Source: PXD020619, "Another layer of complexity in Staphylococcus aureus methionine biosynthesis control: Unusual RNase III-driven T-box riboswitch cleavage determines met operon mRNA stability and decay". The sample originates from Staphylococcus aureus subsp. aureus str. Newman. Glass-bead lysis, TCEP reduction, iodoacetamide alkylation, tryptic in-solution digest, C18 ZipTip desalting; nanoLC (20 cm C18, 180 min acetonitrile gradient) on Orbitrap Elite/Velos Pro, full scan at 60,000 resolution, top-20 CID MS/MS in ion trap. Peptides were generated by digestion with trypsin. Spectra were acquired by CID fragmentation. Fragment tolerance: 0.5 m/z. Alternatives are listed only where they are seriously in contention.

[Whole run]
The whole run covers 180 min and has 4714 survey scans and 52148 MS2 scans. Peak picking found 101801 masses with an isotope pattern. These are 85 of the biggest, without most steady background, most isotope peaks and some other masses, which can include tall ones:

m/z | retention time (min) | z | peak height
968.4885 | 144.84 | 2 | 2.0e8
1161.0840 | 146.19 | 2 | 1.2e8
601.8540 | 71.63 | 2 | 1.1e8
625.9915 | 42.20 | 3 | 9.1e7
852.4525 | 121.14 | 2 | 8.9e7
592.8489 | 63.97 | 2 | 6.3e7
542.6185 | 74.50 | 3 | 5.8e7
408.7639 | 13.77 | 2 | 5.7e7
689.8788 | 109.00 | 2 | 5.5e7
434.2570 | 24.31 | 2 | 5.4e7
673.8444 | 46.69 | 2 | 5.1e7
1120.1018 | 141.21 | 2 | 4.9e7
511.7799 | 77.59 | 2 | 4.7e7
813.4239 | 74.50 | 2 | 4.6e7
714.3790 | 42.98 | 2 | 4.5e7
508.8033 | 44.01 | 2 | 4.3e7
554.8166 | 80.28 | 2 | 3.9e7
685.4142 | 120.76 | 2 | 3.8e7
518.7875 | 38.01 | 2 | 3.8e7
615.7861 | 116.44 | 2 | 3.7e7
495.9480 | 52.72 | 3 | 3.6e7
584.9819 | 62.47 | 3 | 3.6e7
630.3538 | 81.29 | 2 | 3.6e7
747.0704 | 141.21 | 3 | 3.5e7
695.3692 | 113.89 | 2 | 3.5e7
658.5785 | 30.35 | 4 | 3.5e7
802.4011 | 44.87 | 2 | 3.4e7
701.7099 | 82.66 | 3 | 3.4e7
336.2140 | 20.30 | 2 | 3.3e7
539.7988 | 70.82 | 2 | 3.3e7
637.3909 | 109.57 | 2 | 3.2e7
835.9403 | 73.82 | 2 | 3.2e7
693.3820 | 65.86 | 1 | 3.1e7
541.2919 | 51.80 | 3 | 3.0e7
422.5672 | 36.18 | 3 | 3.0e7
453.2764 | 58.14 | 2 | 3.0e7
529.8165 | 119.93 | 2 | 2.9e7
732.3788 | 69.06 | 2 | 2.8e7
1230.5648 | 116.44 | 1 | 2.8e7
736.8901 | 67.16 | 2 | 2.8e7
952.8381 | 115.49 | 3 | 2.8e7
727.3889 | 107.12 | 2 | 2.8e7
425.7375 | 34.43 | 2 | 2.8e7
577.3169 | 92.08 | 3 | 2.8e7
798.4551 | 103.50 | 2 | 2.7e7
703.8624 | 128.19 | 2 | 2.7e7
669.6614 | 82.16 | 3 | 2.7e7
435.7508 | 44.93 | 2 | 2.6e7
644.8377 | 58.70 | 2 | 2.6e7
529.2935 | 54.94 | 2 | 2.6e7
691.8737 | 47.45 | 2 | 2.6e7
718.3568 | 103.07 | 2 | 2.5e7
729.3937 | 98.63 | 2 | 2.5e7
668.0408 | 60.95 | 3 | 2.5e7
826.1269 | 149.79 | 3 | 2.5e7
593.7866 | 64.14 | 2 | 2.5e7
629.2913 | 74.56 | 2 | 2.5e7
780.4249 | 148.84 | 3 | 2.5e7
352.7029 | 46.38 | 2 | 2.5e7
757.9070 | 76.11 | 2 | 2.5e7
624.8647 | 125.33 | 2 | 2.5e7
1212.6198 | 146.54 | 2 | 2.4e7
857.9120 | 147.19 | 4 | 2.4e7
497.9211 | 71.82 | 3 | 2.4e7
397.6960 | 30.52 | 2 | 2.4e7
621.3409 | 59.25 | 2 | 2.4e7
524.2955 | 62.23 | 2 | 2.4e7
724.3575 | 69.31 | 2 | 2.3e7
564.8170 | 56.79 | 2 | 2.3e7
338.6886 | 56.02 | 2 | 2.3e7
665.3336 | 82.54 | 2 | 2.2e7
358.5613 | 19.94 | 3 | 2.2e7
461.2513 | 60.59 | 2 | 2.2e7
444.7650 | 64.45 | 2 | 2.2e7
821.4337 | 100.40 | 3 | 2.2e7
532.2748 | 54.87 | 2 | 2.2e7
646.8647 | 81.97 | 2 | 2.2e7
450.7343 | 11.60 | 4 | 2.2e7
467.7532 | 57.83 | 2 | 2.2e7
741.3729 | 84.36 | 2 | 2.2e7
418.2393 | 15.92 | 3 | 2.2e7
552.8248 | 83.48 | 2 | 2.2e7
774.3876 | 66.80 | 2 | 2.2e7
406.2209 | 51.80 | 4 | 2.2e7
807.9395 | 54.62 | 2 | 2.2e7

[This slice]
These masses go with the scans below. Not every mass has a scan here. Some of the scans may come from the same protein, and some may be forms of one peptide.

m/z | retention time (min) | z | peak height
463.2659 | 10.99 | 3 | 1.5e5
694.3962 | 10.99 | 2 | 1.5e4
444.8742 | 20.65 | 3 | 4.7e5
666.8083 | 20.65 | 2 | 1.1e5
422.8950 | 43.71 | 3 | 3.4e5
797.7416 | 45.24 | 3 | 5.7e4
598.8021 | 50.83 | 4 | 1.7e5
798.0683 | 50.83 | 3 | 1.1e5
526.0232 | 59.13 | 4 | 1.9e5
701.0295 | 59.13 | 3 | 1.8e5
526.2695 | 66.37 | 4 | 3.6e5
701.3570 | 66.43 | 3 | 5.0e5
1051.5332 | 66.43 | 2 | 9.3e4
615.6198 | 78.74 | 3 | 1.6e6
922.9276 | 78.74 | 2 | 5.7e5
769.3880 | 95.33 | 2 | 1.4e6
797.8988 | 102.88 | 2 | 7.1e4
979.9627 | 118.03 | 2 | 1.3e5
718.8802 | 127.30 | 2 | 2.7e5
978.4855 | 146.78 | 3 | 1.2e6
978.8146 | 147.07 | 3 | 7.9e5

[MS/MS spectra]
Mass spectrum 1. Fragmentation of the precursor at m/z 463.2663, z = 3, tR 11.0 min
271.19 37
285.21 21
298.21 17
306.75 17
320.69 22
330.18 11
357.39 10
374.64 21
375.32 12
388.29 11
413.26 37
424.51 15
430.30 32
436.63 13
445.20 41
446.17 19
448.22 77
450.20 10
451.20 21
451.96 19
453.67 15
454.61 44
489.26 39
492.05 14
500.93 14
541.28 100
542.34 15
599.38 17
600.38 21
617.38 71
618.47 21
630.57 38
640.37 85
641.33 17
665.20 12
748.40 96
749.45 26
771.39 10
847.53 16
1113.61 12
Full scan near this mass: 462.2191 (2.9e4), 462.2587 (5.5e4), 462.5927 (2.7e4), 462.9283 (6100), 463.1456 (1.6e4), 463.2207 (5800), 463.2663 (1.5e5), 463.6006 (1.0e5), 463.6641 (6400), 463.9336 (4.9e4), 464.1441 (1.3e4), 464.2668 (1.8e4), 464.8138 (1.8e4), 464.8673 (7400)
Interpretation: RQQQVMQTLKK
How sure: very strong
Protein: Regulatory protein MsrR (msrR, Q931S1)
Fragment assignments:
- b4++, 271.19
- b2, 285.21
- b5++, 320.69
- y6++, 374.64
- y3, 388.29
- b3, 413.26
- y7++, 424.51
- b7++, 450.20
- y4, 489.26
- b8++, 500.93
- b4, 541.28
- b4 iso1, 542.34
- y5-H2O, 599.38
- y5-NH3, 600.38
- y5, 617.38
- y5 iso1, 618.47
- b5, 640.37
- b5 iso1, 641.33
- y6, 748.40
- y6 iso1, 749.45
- b6, 771.39
- y7, 847.53
- b9, 1113.61

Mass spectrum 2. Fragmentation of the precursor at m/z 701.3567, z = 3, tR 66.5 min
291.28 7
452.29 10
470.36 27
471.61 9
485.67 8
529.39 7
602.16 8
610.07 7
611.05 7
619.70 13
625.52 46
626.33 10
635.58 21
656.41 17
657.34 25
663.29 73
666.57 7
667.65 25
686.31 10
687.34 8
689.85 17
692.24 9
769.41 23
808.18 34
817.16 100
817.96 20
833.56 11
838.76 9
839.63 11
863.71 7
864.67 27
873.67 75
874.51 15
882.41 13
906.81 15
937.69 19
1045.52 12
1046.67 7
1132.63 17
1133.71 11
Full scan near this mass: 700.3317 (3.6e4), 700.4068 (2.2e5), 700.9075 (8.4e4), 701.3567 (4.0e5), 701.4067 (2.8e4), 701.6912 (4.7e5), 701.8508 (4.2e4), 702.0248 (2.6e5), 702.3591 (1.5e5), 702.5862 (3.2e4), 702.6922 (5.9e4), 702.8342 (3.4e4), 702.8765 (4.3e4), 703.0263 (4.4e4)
Interpretation: DLKLPEHHSYIISYN(deam)GSK
How sure: strong
Protein: Haloacid dehalogenase-like hydrolase (NWMN_1243, A0A0H3K7X2)
Fragment assignments:
- y3, 291.28
- b4-H2O, 452.29
- b4, 470.36
- b8++, 485.67
- b9++, 529.39
- b10++, 611.05
- y16+++, 625.52
- y11++, 635.58
- y6, 656.41
- y17+++, 663.29
- b11++, 667.65
- y7, 769.41
- y14-H2O++, 808.18
- y14++, 817.16
- b7, 833.56
- y15-H2O++, 864.67
- y15++, 873.67
- y8, 882.41
- b15++, 906.81
- y16++, 937.69
- y9, 1045.52
- y9 iso1, 1046.67
- y10, 1132.63
- y10 iso1, 1133.71

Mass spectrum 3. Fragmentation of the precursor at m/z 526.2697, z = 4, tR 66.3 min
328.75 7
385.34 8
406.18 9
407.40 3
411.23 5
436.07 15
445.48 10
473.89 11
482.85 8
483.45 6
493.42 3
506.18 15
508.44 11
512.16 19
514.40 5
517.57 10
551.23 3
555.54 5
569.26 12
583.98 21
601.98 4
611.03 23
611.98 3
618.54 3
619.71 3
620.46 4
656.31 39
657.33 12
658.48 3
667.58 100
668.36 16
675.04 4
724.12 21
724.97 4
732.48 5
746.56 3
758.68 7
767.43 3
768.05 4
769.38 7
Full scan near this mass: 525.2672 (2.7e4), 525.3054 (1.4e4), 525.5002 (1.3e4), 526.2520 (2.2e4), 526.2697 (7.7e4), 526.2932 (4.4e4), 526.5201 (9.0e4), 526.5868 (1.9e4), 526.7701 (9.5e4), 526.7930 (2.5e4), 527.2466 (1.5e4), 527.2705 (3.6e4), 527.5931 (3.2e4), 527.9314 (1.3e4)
Same neutral mass as scan 2, at another charge and at about the same time. Recurring here: scan 2's b10++, b11++, y6 and y7.
Interpretation: DLKLPEHHSYIISYN(deam)GSK
How sure: strong
Protein: Haloacid dehalogenase-like hydrolase (NWMN_1243, A0A0H3K7X2)
Fragment assignments:
- y7++, 385.34
- y4, 406.18
- b11+++, 445.48
- b13+++, 512.16
- y5-H2O, 551.23
- y5, 569.26
- b10++, 611.03
- y6, 656.31
- y6 iso1, 657.33
- b11++, 667.58
- b12++, 724.12
- b13++, 767.43
- y7, 769.38

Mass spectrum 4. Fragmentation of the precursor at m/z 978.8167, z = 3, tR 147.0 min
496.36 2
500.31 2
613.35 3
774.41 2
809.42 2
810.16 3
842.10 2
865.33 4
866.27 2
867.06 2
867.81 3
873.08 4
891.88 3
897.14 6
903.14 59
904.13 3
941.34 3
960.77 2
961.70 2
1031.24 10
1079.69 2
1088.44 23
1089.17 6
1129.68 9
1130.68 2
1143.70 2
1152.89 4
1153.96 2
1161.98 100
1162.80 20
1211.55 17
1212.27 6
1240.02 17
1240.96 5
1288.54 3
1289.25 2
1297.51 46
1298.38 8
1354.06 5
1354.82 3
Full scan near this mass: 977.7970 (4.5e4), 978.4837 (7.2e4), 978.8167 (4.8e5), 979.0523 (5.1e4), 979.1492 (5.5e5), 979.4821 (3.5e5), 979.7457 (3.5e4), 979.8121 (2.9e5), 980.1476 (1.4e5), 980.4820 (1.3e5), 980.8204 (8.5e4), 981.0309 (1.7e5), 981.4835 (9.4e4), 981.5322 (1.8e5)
Interpretation: IDLNGVFN(deam)DNVDATTSKPFFLEFMAK
How sure: very weak
Could also be: IDLNGVFNDN(deam)VDATTSKPFFLEFMAK (very weak); IDLN(deam)GVFNDNVDATTSKPFFLEFMAK (very weak)
Protein: Haloacid dehalogenase-like hydrolase (NWMN_1243, A0A0H3K7X2), if the peptide is right
Fragment assignments, taking the likeliest candidate:
- y23+++, 865.33
- y15++, 867.06
- y24+++ or b17++, 903.14
- y25+++, 941.34
- y18++, 1031.24
- y19++, 1088.44
- y9, 1129.68
- y9 iso1, 1130.68
- y20++, 1161.98
- y22++, 1240.02
- y23++, 1297.51

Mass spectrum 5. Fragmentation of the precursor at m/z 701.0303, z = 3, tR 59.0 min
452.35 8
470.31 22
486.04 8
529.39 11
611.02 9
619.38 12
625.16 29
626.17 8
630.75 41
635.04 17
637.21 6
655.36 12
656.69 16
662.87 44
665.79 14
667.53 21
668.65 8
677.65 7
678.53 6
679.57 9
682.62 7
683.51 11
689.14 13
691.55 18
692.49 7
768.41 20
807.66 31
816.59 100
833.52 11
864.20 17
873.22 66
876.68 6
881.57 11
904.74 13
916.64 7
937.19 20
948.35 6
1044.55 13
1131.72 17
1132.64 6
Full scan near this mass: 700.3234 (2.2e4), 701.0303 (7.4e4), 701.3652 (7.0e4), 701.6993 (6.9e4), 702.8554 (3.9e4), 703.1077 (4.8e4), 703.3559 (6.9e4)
Compared with scan 2, this peptide measures about 0.98 Da lighter. Shared peaks include that scan's b8++, b9++, b10++, b11++, y15++, y16++, y16+++ and y17+++.
Interpretation: DLKLPEHHSYIISYNGSK
How sure: very strong
Protein: Haloacid dehalogenase-like hydrolase (NWMN_1243, A0A0H3K7X2)
Fragment assignments:
- b4-H2O, 452.35
- b4, 470.31
- b8++, 486.04
- b9++, 529.39
- b10++, 611.02
- y16+++, 625.16
- y11++, 635.04
- y6, 655.36
- y17+++, 662.87
- b11++, 667.53
- y7, 768.41
- y14-H2O++, 807.66
- y14++, 816.59
- b7, 833.52
- y15-H2O++, 864.20
- y15++, 873.22
- y8, 881.57
- y16++, 937.19
- y9, 1044.55
- y10, 1131.72
- y10 iso1, 1132.64

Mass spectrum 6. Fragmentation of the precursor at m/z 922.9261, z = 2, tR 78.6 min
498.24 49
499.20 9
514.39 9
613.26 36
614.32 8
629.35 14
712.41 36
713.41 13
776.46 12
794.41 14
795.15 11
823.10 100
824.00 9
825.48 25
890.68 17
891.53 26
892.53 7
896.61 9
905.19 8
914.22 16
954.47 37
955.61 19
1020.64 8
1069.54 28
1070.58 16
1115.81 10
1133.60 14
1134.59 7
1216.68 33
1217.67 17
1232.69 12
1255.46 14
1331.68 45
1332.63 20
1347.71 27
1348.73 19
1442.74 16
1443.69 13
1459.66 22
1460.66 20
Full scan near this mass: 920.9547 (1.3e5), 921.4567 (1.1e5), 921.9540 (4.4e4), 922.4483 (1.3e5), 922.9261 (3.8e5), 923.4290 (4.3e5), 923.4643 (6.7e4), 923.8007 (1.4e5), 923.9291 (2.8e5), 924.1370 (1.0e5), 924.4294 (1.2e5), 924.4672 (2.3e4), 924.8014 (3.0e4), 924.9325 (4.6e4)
Interpretation: SIGKQDFDEIVDYC(cam)R
How sure: very strong
Protein: Haloacid dehalogenase-like hydrolase (NWMN_1243, A0A0H3K7X2)
Fragment assignments:
- y3, 498.24
- y3 iso1, 499.20
- b5, 514.39
- y4, 613.26
- y4 iso1, 614.32
- b6, 629.35
- y5, 712.41
- y5 iso1, 713.41
- b7, 776.46
- y12++, 794.41
- y13++, 823.10
- y6, 825.48
- b8, 891.53
- b8 iso1, 892.53
- precursor-H2O++, 914.22
- y7, 954.47
- y7 iso1, 955.61
- b9, 1020.64
- y8, 1069.54
- y8 iso1, 1070.58
- b10, 1133.60
- b10 iso1, 1134.59
- y9, 1216.68
- y9 iso1, 1217.67
- b11, 1232.69
- y10, 1331.68
- y10 iso1, 1332.63
- b12, 1347.71
- b12 iso1, 1348.73
- y11-NH3, 1442.74
- y11-NH3 iso1, 1443.69
- y11, 1459.66
- y11 iso1, 1460.66

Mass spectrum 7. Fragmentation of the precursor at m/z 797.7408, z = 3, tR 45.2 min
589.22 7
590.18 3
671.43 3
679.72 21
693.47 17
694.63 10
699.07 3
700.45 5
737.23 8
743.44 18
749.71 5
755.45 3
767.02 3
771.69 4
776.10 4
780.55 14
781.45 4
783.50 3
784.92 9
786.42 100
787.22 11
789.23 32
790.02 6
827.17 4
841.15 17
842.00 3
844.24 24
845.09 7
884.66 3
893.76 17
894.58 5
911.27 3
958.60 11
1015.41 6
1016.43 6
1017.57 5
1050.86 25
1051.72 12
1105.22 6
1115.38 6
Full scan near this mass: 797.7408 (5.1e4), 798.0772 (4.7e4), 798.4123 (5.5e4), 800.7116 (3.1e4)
Interpretation: QYANEVTLDHNENGIPHALKK
How sure: strong
Protein: Haloacid dehalogenase-like hydrolase (NWMN_1243, A0A0H3K7X2)
Fragment assignments:
- b5-NH3, 589.22
- b5-NH3 iso1, 590.18
- y12++, 679.72
- y6, 693.47
- y6 iso1, 694.63
- y13++, 737.23
- b7-NH3, 789.23
- b15-H2O++, 841.15
- y15++, 844.24
- y16++, 893.76
- y19++, 1050.86

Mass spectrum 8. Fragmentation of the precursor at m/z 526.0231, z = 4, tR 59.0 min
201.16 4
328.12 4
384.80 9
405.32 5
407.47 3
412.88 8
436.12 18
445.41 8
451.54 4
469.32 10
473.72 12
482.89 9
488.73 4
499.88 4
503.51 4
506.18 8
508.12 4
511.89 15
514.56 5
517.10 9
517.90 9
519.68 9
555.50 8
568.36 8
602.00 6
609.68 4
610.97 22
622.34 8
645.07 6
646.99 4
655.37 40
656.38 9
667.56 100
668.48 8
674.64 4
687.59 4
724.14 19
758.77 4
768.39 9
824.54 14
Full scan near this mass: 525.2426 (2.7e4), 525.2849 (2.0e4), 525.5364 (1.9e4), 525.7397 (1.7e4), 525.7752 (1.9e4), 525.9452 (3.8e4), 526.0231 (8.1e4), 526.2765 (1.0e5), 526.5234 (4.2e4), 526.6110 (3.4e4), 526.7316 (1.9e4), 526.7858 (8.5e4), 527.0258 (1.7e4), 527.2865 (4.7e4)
The same neutral mass as scan 5, at another charge and at about the same time. Shared peaks include that scan's b10++, b11++, y6 and y7.
Interpretation: DLKLPEHHSYIISYNGSK
How sure: strong
Protein: Haloacid dehalogenase-like hydrolase (NWMN_1243, A0A0H3K7X2)
Fragment assignments:
- a2, 201.16
- y7++, 384.80
- y4, 405.32
- y12+++, 469.32
- y5, 568.36
- b10++, 610.97
- y6, 655.37
- y6 iso1, 656.38
- b11++, 667.56
- b12++, 724.14
- y7, 768.39

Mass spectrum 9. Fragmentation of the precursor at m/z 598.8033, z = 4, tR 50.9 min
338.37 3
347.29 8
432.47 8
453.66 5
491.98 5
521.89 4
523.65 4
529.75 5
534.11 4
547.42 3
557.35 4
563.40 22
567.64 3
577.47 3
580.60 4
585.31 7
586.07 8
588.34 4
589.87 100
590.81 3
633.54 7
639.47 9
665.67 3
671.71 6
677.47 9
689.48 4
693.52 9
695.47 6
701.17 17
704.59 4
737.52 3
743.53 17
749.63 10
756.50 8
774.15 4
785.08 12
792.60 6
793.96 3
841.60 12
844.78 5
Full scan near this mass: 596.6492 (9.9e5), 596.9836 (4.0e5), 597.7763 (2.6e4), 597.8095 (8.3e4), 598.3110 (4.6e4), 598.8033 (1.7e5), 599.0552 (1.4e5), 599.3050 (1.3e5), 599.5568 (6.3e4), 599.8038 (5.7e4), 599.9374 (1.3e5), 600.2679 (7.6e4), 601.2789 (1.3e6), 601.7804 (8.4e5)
Interpretation: QYANEVTLDHNEN(deam)GIPHALKK
How sure: moderate
Could also be: QYANEVTLDHN(deam)ENGIPHALKK (very weak)
Protein: Haloacid dehalogenase-like hydrolase (NWMN_1243, A0A0H3K7X2)
Fragment assignments, taking the likeliest candidate:
- y6++, 347.29
- y15+++, 563.40
- y17+++ or b17-H2O+++, 639.47
- y18+++ or a6, 677.47
- y6, 693.52
- y13++, 737.52
- b20+++ or y20-H2O+++, 749.63
- b13-H2O++, 756.50
- b14-H2O++ or y14-H2O++, 785.08
- b15-H2O++, 841.60

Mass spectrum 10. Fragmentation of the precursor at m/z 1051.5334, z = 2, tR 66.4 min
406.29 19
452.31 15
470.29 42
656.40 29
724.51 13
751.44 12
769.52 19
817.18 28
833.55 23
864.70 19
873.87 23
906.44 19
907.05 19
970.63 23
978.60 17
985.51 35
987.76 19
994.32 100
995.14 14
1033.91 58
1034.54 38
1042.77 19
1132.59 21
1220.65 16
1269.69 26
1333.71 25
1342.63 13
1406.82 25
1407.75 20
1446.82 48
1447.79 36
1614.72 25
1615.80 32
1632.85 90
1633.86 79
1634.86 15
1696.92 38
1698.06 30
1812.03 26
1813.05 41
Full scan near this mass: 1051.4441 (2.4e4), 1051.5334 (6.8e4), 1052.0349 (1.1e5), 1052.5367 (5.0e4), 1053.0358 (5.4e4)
Same neutral mass as scan 3, at another charge and at about the same time. Shared peaks include that scan's y4, y6 and y7.
Interpretation: DLKLPEHHSYIISYN(deam)GSK
How sure: very strong
Protein: Haloacid dehalogenase-like hydrolase (NWMN_1243, A0A0H3K7X2)
Fragment assignments:
- y4, 406.29
- b4-H2O, 452.31
- b4, 470.29
- y6, 656.40
- y7-H2O, 751.44
- y7, 769.52
- y14++, 817.18
- b7, 833.55
- y15-H2O++, 864.70
- y15++, 873.87
- b15++, 906.44
- b8, 970.63
- b17++, 978.60
- y17++, 994.32
- precursor-H2O++, 1042.77
- y10, 1132.59
- b10, 1220.65
- y11, 1269.69
- b11, 1333.71
- y12, 1406.82
- y12 iso1, 1407.75
- b12, 1446.82
- b12 iso1, 1447.79
- y14-NH3, 1615.80
- y14, 1632.85
- y14 iso1, 1633.86
- b14, 1696.92
- b14 iso1, 1698.06
- b15, 1812.03

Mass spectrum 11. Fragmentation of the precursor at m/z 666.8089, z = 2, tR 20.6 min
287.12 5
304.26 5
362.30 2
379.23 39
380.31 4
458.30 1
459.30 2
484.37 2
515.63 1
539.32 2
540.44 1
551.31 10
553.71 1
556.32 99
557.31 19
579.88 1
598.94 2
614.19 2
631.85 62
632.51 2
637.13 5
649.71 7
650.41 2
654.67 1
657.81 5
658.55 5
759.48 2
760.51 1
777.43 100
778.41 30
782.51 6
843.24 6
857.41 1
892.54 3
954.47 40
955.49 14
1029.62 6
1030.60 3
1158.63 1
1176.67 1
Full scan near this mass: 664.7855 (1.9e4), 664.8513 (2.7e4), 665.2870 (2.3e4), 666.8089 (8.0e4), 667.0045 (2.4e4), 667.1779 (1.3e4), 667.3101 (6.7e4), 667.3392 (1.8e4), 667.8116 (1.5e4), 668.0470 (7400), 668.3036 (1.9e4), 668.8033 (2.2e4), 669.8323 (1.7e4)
Interpretation: FRHDPEGDFGR
How sure: very strong
Protein: Regulatory protein MsrR (msrR, Q931S1)
Fragment assignments:
- b2-NH3, 287.12
- b2, 304.26
- y3, 379.23
- y3 iso1, 380.31
- b4-NH3, 539.32
- y5, 551.31
- b4, 556.32
- b4 iso1, 557.31
- precursor-H2O++, 657.81
- y7-H2O, 759.48
- y7-H2O iso1, 760.51
- y7, 777.43
- y7 iso1, 778.41
- b6, 782.51
- y8, 892.54
- b8, 954.47
- b8 iso1, 955.49
- y9, 1029.62
- y9 iso1, 1030.60

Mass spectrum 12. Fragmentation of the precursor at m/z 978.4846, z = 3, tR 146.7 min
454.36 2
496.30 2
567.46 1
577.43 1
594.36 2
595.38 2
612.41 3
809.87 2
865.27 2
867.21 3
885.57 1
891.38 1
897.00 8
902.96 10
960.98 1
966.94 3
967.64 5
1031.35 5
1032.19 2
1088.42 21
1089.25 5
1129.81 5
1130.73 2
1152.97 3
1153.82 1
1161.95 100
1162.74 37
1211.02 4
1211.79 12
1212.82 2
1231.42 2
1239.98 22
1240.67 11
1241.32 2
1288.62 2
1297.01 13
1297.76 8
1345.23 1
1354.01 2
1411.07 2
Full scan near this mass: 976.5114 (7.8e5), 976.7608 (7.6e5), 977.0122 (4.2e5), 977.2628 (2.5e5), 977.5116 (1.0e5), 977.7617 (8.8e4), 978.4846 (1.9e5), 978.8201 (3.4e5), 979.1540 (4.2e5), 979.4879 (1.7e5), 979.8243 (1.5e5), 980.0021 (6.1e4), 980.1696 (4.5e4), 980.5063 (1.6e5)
Interpretation: IDLNGVFNDNVDATTSKPFFLEFMAK
How sure: very strong
Protein: Haloacid dehalogenase-like hydrolase (NWMN_1243, A0A0H3K7X2)
Fragment assignments:
- b6-NH3, 595.38
- b6, 612.41
- y15++, 867.21
- b17++, 902.96
- y18++, 1031.35
- y19++, 1088.42
- y9, 1129.81
- y9 iso1, 1130.73
- y20++, 1161.95
- y22++, 1239.98
- y10-NH3, 1240.67
- y23++, 1297.01

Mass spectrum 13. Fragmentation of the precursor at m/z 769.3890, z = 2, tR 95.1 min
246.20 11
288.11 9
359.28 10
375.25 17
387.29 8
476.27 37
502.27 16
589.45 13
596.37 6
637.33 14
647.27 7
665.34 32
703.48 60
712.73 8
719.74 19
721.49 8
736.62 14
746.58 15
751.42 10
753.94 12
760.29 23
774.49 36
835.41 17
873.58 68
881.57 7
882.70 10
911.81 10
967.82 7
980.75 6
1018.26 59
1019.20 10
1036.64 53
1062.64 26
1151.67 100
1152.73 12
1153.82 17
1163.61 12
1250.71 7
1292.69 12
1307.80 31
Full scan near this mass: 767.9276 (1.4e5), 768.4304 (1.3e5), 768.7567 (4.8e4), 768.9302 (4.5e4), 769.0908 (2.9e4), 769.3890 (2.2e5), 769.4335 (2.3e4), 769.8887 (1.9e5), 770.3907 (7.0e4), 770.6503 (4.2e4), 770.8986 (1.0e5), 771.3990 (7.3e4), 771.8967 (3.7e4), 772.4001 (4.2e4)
Interpretation: VMGVDYVANITEAR
How sure: very strong
Protein: Haloacid dehalogenase-like hydrolase (NWMN_1243, A0A0H3K7X2)
Fragment assignments:
- y2, 246.20
- b3, 288.11
- a4, 359.28
- y3, 375.25
- b4, 387.29
- y4, 476.27
- b5, 502.27
- y5, 589.45
- a6, 637.33
- b6-H2O, 647.27
- b6, 665.34
- y6, 703.48
- precursor-H2O++, 760.29
- y7, 774.49
- b8, 835.41
- y8, 873.58
- y9, 1036.64
- b10, 1062.64
- y10, 1151.67
- y10 iso1, 1152.73
- b11, 1163.61
- y11, 1250.71
- b12, 1292.69
- y12, 1307.80

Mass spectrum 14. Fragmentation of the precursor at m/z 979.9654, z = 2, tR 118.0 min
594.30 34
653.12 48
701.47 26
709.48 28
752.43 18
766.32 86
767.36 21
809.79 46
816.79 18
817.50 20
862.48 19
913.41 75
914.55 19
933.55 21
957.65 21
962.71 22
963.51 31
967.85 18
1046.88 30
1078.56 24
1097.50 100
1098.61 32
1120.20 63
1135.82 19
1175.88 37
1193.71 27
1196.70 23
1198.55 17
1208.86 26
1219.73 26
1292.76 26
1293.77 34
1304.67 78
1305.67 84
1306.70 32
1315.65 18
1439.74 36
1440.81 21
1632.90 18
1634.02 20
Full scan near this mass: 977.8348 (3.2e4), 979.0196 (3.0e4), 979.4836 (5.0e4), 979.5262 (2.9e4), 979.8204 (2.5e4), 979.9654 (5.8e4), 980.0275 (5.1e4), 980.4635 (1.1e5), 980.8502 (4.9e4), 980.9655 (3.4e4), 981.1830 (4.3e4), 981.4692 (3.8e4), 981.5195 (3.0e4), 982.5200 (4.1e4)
Interpretation: LGYSVDQVIAFGDSMNDK
How sure: strong
Protein: Haloacid dehalogenase-like hydrolase (NWMN_1243, A0A0H3K7X2)
Fragment assignments:
- y5, 594.30
- y6, 709.48
- y7, 766.32
- y7 iso1, 767.36
- b8, 862.48
- y8, 913.41
- y8 iso1, 914.55
- b9-H2O, 957.65
- b10, 1046.88
- y10, 1097.50
- y10 iso1, 1098.61
- b11, 1193.71
- y11, 1196.70
- y13, 1439.74
- y13 iso1, 1440.81

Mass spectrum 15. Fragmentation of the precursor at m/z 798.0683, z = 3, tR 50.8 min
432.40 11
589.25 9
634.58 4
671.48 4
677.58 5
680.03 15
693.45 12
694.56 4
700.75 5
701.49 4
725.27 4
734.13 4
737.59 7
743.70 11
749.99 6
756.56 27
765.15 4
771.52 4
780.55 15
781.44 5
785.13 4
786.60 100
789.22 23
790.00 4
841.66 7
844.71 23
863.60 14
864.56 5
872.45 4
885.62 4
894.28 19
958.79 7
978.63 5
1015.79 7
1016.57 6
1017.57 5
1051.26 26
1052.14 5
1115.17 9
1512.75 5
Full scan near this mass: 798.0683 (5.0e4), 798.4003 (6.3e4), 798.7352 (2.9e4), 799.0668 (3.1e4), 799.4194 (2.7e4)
Compared with scan 7, this peptide measures about 0.98 Da heavier. Shared peaks include scan 7's y6, y12++, y13++, y15++ and y19++.
Interpretation: QYANEVTLDHNEN(deam)GIPHALKK
How sure: strong
Protein: Haloacid dehalogenase-like hydrolase (NWMN_1243, A0A0H3K7X2)
Fragment assignments:
- y8++, 432.40
- b5-NH3, 589.25
- y18+++, 677.58
- y12++, 680.03
- y6, 693.45
- y6 iso1, 694.56
- y13++, 737.59
- b20-H2O+++ or b20-NH3+++, 743.70
- b13-H2O++, 756.56
- b7-NH3, 789.22
- y15++, 844.71
- y8, 863.60
- y8 iso1, 864.56
- y16++, 894.28
- y9, 978.63
- y18++, 1015.79
- y19++, 1051.26

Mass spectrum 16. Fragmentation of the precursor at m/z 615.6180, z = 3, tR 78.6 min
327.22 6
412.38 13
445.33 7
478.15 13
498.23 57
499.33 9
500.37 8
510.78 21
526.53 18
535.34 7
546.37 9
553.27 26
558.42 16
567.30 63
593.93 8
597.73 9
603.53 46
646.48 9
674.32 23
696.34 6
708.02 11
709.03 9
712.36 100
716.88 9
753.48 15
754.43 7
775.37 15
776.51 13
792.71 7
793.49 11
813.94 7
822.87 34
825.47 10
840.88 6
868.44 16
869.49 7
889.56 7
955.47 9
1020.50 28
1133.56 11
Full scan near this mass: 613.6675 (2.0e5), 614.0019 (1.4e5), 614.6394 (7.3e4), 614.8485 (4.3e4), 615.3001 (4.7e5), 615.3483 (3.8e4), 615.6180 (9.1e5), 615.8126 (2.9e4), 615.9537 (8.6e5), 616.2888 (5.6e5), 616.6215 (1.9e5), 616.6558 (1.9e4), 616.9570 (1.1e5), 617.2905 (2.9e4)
The same neutral mass as scan 6, at another charge and at about the same time. The peaks in common include that scan's b9, b10, y3, y5, y6 and y13++.
Interpretation: SIGKQDFDEIVDYC(cam)R
How sure: strong
Protein: Haloacid dehalogenase-like hydrolase (NWMN_1243, A0A0H3K7X2)
Fragment assignments:
- y7++, 478.15
- y3, 498.23
- y3 iso1, 499.33
- b9++, 510.78
- y8++, 535.34
- b10-H2O++, 558.42
- b10++, 567.30
- b12++, 674.32
- y5, 712.36
- y13-H2O++, 813.94
- y13++, 822.87
- y6, 825.47
- b9, 1020.50
- b10, 1133.56

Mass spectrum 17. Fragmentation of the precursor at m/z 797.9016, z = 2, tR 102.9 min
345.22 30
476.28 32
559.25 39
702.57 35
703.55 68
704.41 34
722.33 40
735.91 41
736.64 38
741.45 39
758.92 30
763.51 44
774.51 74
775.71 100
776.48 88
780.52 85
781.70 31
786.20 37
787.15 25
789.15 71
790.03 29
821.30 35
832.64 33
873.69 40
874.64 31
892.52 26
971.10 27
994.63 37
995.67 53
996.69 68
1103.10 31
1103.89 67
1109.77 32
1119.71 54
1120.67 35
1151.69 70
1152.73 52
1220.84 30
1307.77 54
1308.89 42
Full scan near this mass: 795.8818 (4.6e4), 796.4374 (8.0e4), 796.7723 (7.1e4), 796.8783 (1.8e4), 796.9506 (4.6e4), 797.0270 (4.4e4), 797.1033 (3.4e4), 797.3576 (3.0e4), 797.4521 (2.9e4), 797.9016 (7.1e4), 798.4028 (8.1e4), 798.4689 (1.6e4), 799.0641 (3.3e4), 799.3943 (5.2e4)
Against scan 13, the neutral mass is about 57.03 Da heavier. Shared peaks include that scan's y4, y6, y7, y8, y10 and y12. Shifted by that mass: that scan's b3 to 345.22, b5 to 559.25, b6 to 722.33, b8 to 892.52, b10 to 1119.71.
Interpretation: (cam)-VMGVDYVANITEAR
How sure: weak
Could also be: VM(cam)GVDYVANITEAR (very weak)
Protein: Haloacid dehalogenase-like hydrolase (NWMN_1243, A0A0H3K7X2), if the peptide is right
Fragment assignments, taking the likeliest candidate:
- b3, 345.22
- y4, 476.28
- b5, 559.25
- y6, 703.55
- y6 iso1, 704.41
- b6, 722.33
- y7, 774.51
- precursor-H2O++, 789.15
- b7, 821.30
- y8, 873.69
- b8, 892.52
- b10, 1119.71
- b10 iso1, 1120.67
- y10, 1151.69
- y10 iso1, 1152.73
- b11, 1220.84
- y12, 1307.77
- y12 iso1, 1308.89

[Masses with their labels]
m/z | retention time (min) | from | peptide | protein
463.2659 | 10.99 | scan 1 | RQQQVMQTLKK | msrR
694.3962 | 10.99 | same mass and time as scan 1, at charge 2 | RQQQVMQTLKK | msrR
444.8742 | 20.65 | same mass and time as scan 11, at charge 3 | FRHDPEGDFGR | msrR
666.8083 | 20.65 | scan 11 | FRHDPEGDFGR | msrR
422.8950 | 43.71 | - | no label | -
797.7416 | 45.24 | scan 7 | QYANEVTLDHNENGIPHALKK | Haloacid dehalogenase-like hydrolase (A0A0H3K7X2)
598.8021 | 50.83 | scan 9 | QYANEVTLDHNEN(deam)GIPHALKK (site uncertain) | Haloacid dehalogenase-like hydrolase (A0A0H3K7X2)
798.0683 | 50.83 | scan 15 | QYANEVTLDHNEN(deam)GIPHALKK | Haloacid dehalogenase-like hydrolase (A0A0H3K7X2)
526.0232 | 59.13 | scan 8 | DLKLPEHHSYIISYNGSK | Haloacid dehalogenase-like hydrolase (A0A0H3K7X2)
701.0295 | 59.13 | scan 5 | DLKLPEHHSYIISYNGSK | Haloacid dehalogenase-like hydrolase (A0A0H3K7X2)
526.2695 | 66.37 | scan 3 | DLKLPEHHSYIISYN(deam)GSK | Haloacid dehalogenase-like hydrolase (A0A0H3K7X2)
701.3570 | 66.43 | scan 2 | DLKLPEHHSYIISYN(deam)GSK | Haloacid dehalogenase-like hydrolase (A0A0H3K7X2)
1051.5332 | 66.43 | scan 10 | DLKLPEHHSYIISYN(deam)GSK | Haloacid dehalogenase-like hydrolase (A0A0H3K7X2)
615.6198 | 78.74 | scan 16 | SIGKQDFDEIVDYC(cam)R | Haloacid dehalogenase-like hydrolase (A0A0H3K7X2)
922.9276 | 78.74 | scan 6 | SIGKQDFDEIVDYC(cam)R | Haloacid dehalogenase-like hydrolase (A0A0H3K7X2)
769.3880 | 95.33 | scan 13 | VMGVDYVANITEAR | Haloacid dehalogenase-like hydrolase (A0A0H3K7X2)
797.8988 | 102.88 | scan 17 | (cam)-VMGVDYVANITEAR (uncertain) | Haloacid dehalogenase-like hydrolase (A0A0H3K7X2), if the peptide is right
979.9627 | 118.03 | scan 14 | LGYSVDQVIAFGDSMNDK | Haloacid dehalogenase-like hydrolase (A0A0H3K7X2)
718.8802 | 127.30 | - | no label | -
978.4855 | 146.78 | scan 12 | IDLNGVFNDNVDATTSKPFFLEFMAK | Haloacid dehalogenase-like hydrolase (A0A0H3K7X2)
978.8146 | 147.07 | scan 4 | IDLNGVFN(deam)DNVDATTSKPFFLEFMAK (only a guess) | Haloacid dehalogenase-like hydrolase (A0A0H3K7X2), if the peptide is right

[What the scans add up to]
- Scans 1 and 11: 2 peptides of Regulatory protein MsrR (msrR, Q931S1). These scans cover residues 217-227 and 230-240 of its 327 residues.
- Scans 2, 3, 5, 6, 7, 8, 9, 10, 12, 13, 14, 15 and 16: 6 peptides of Haloacid dehalogenase-like hydrolase (NWMN_1243, A0A0H3K7X2). These scans cover residues 57-74, 88-102, 153-192, 207-224 and 245-265 of its 267 residues. Scans 4 and 17 may belong here too.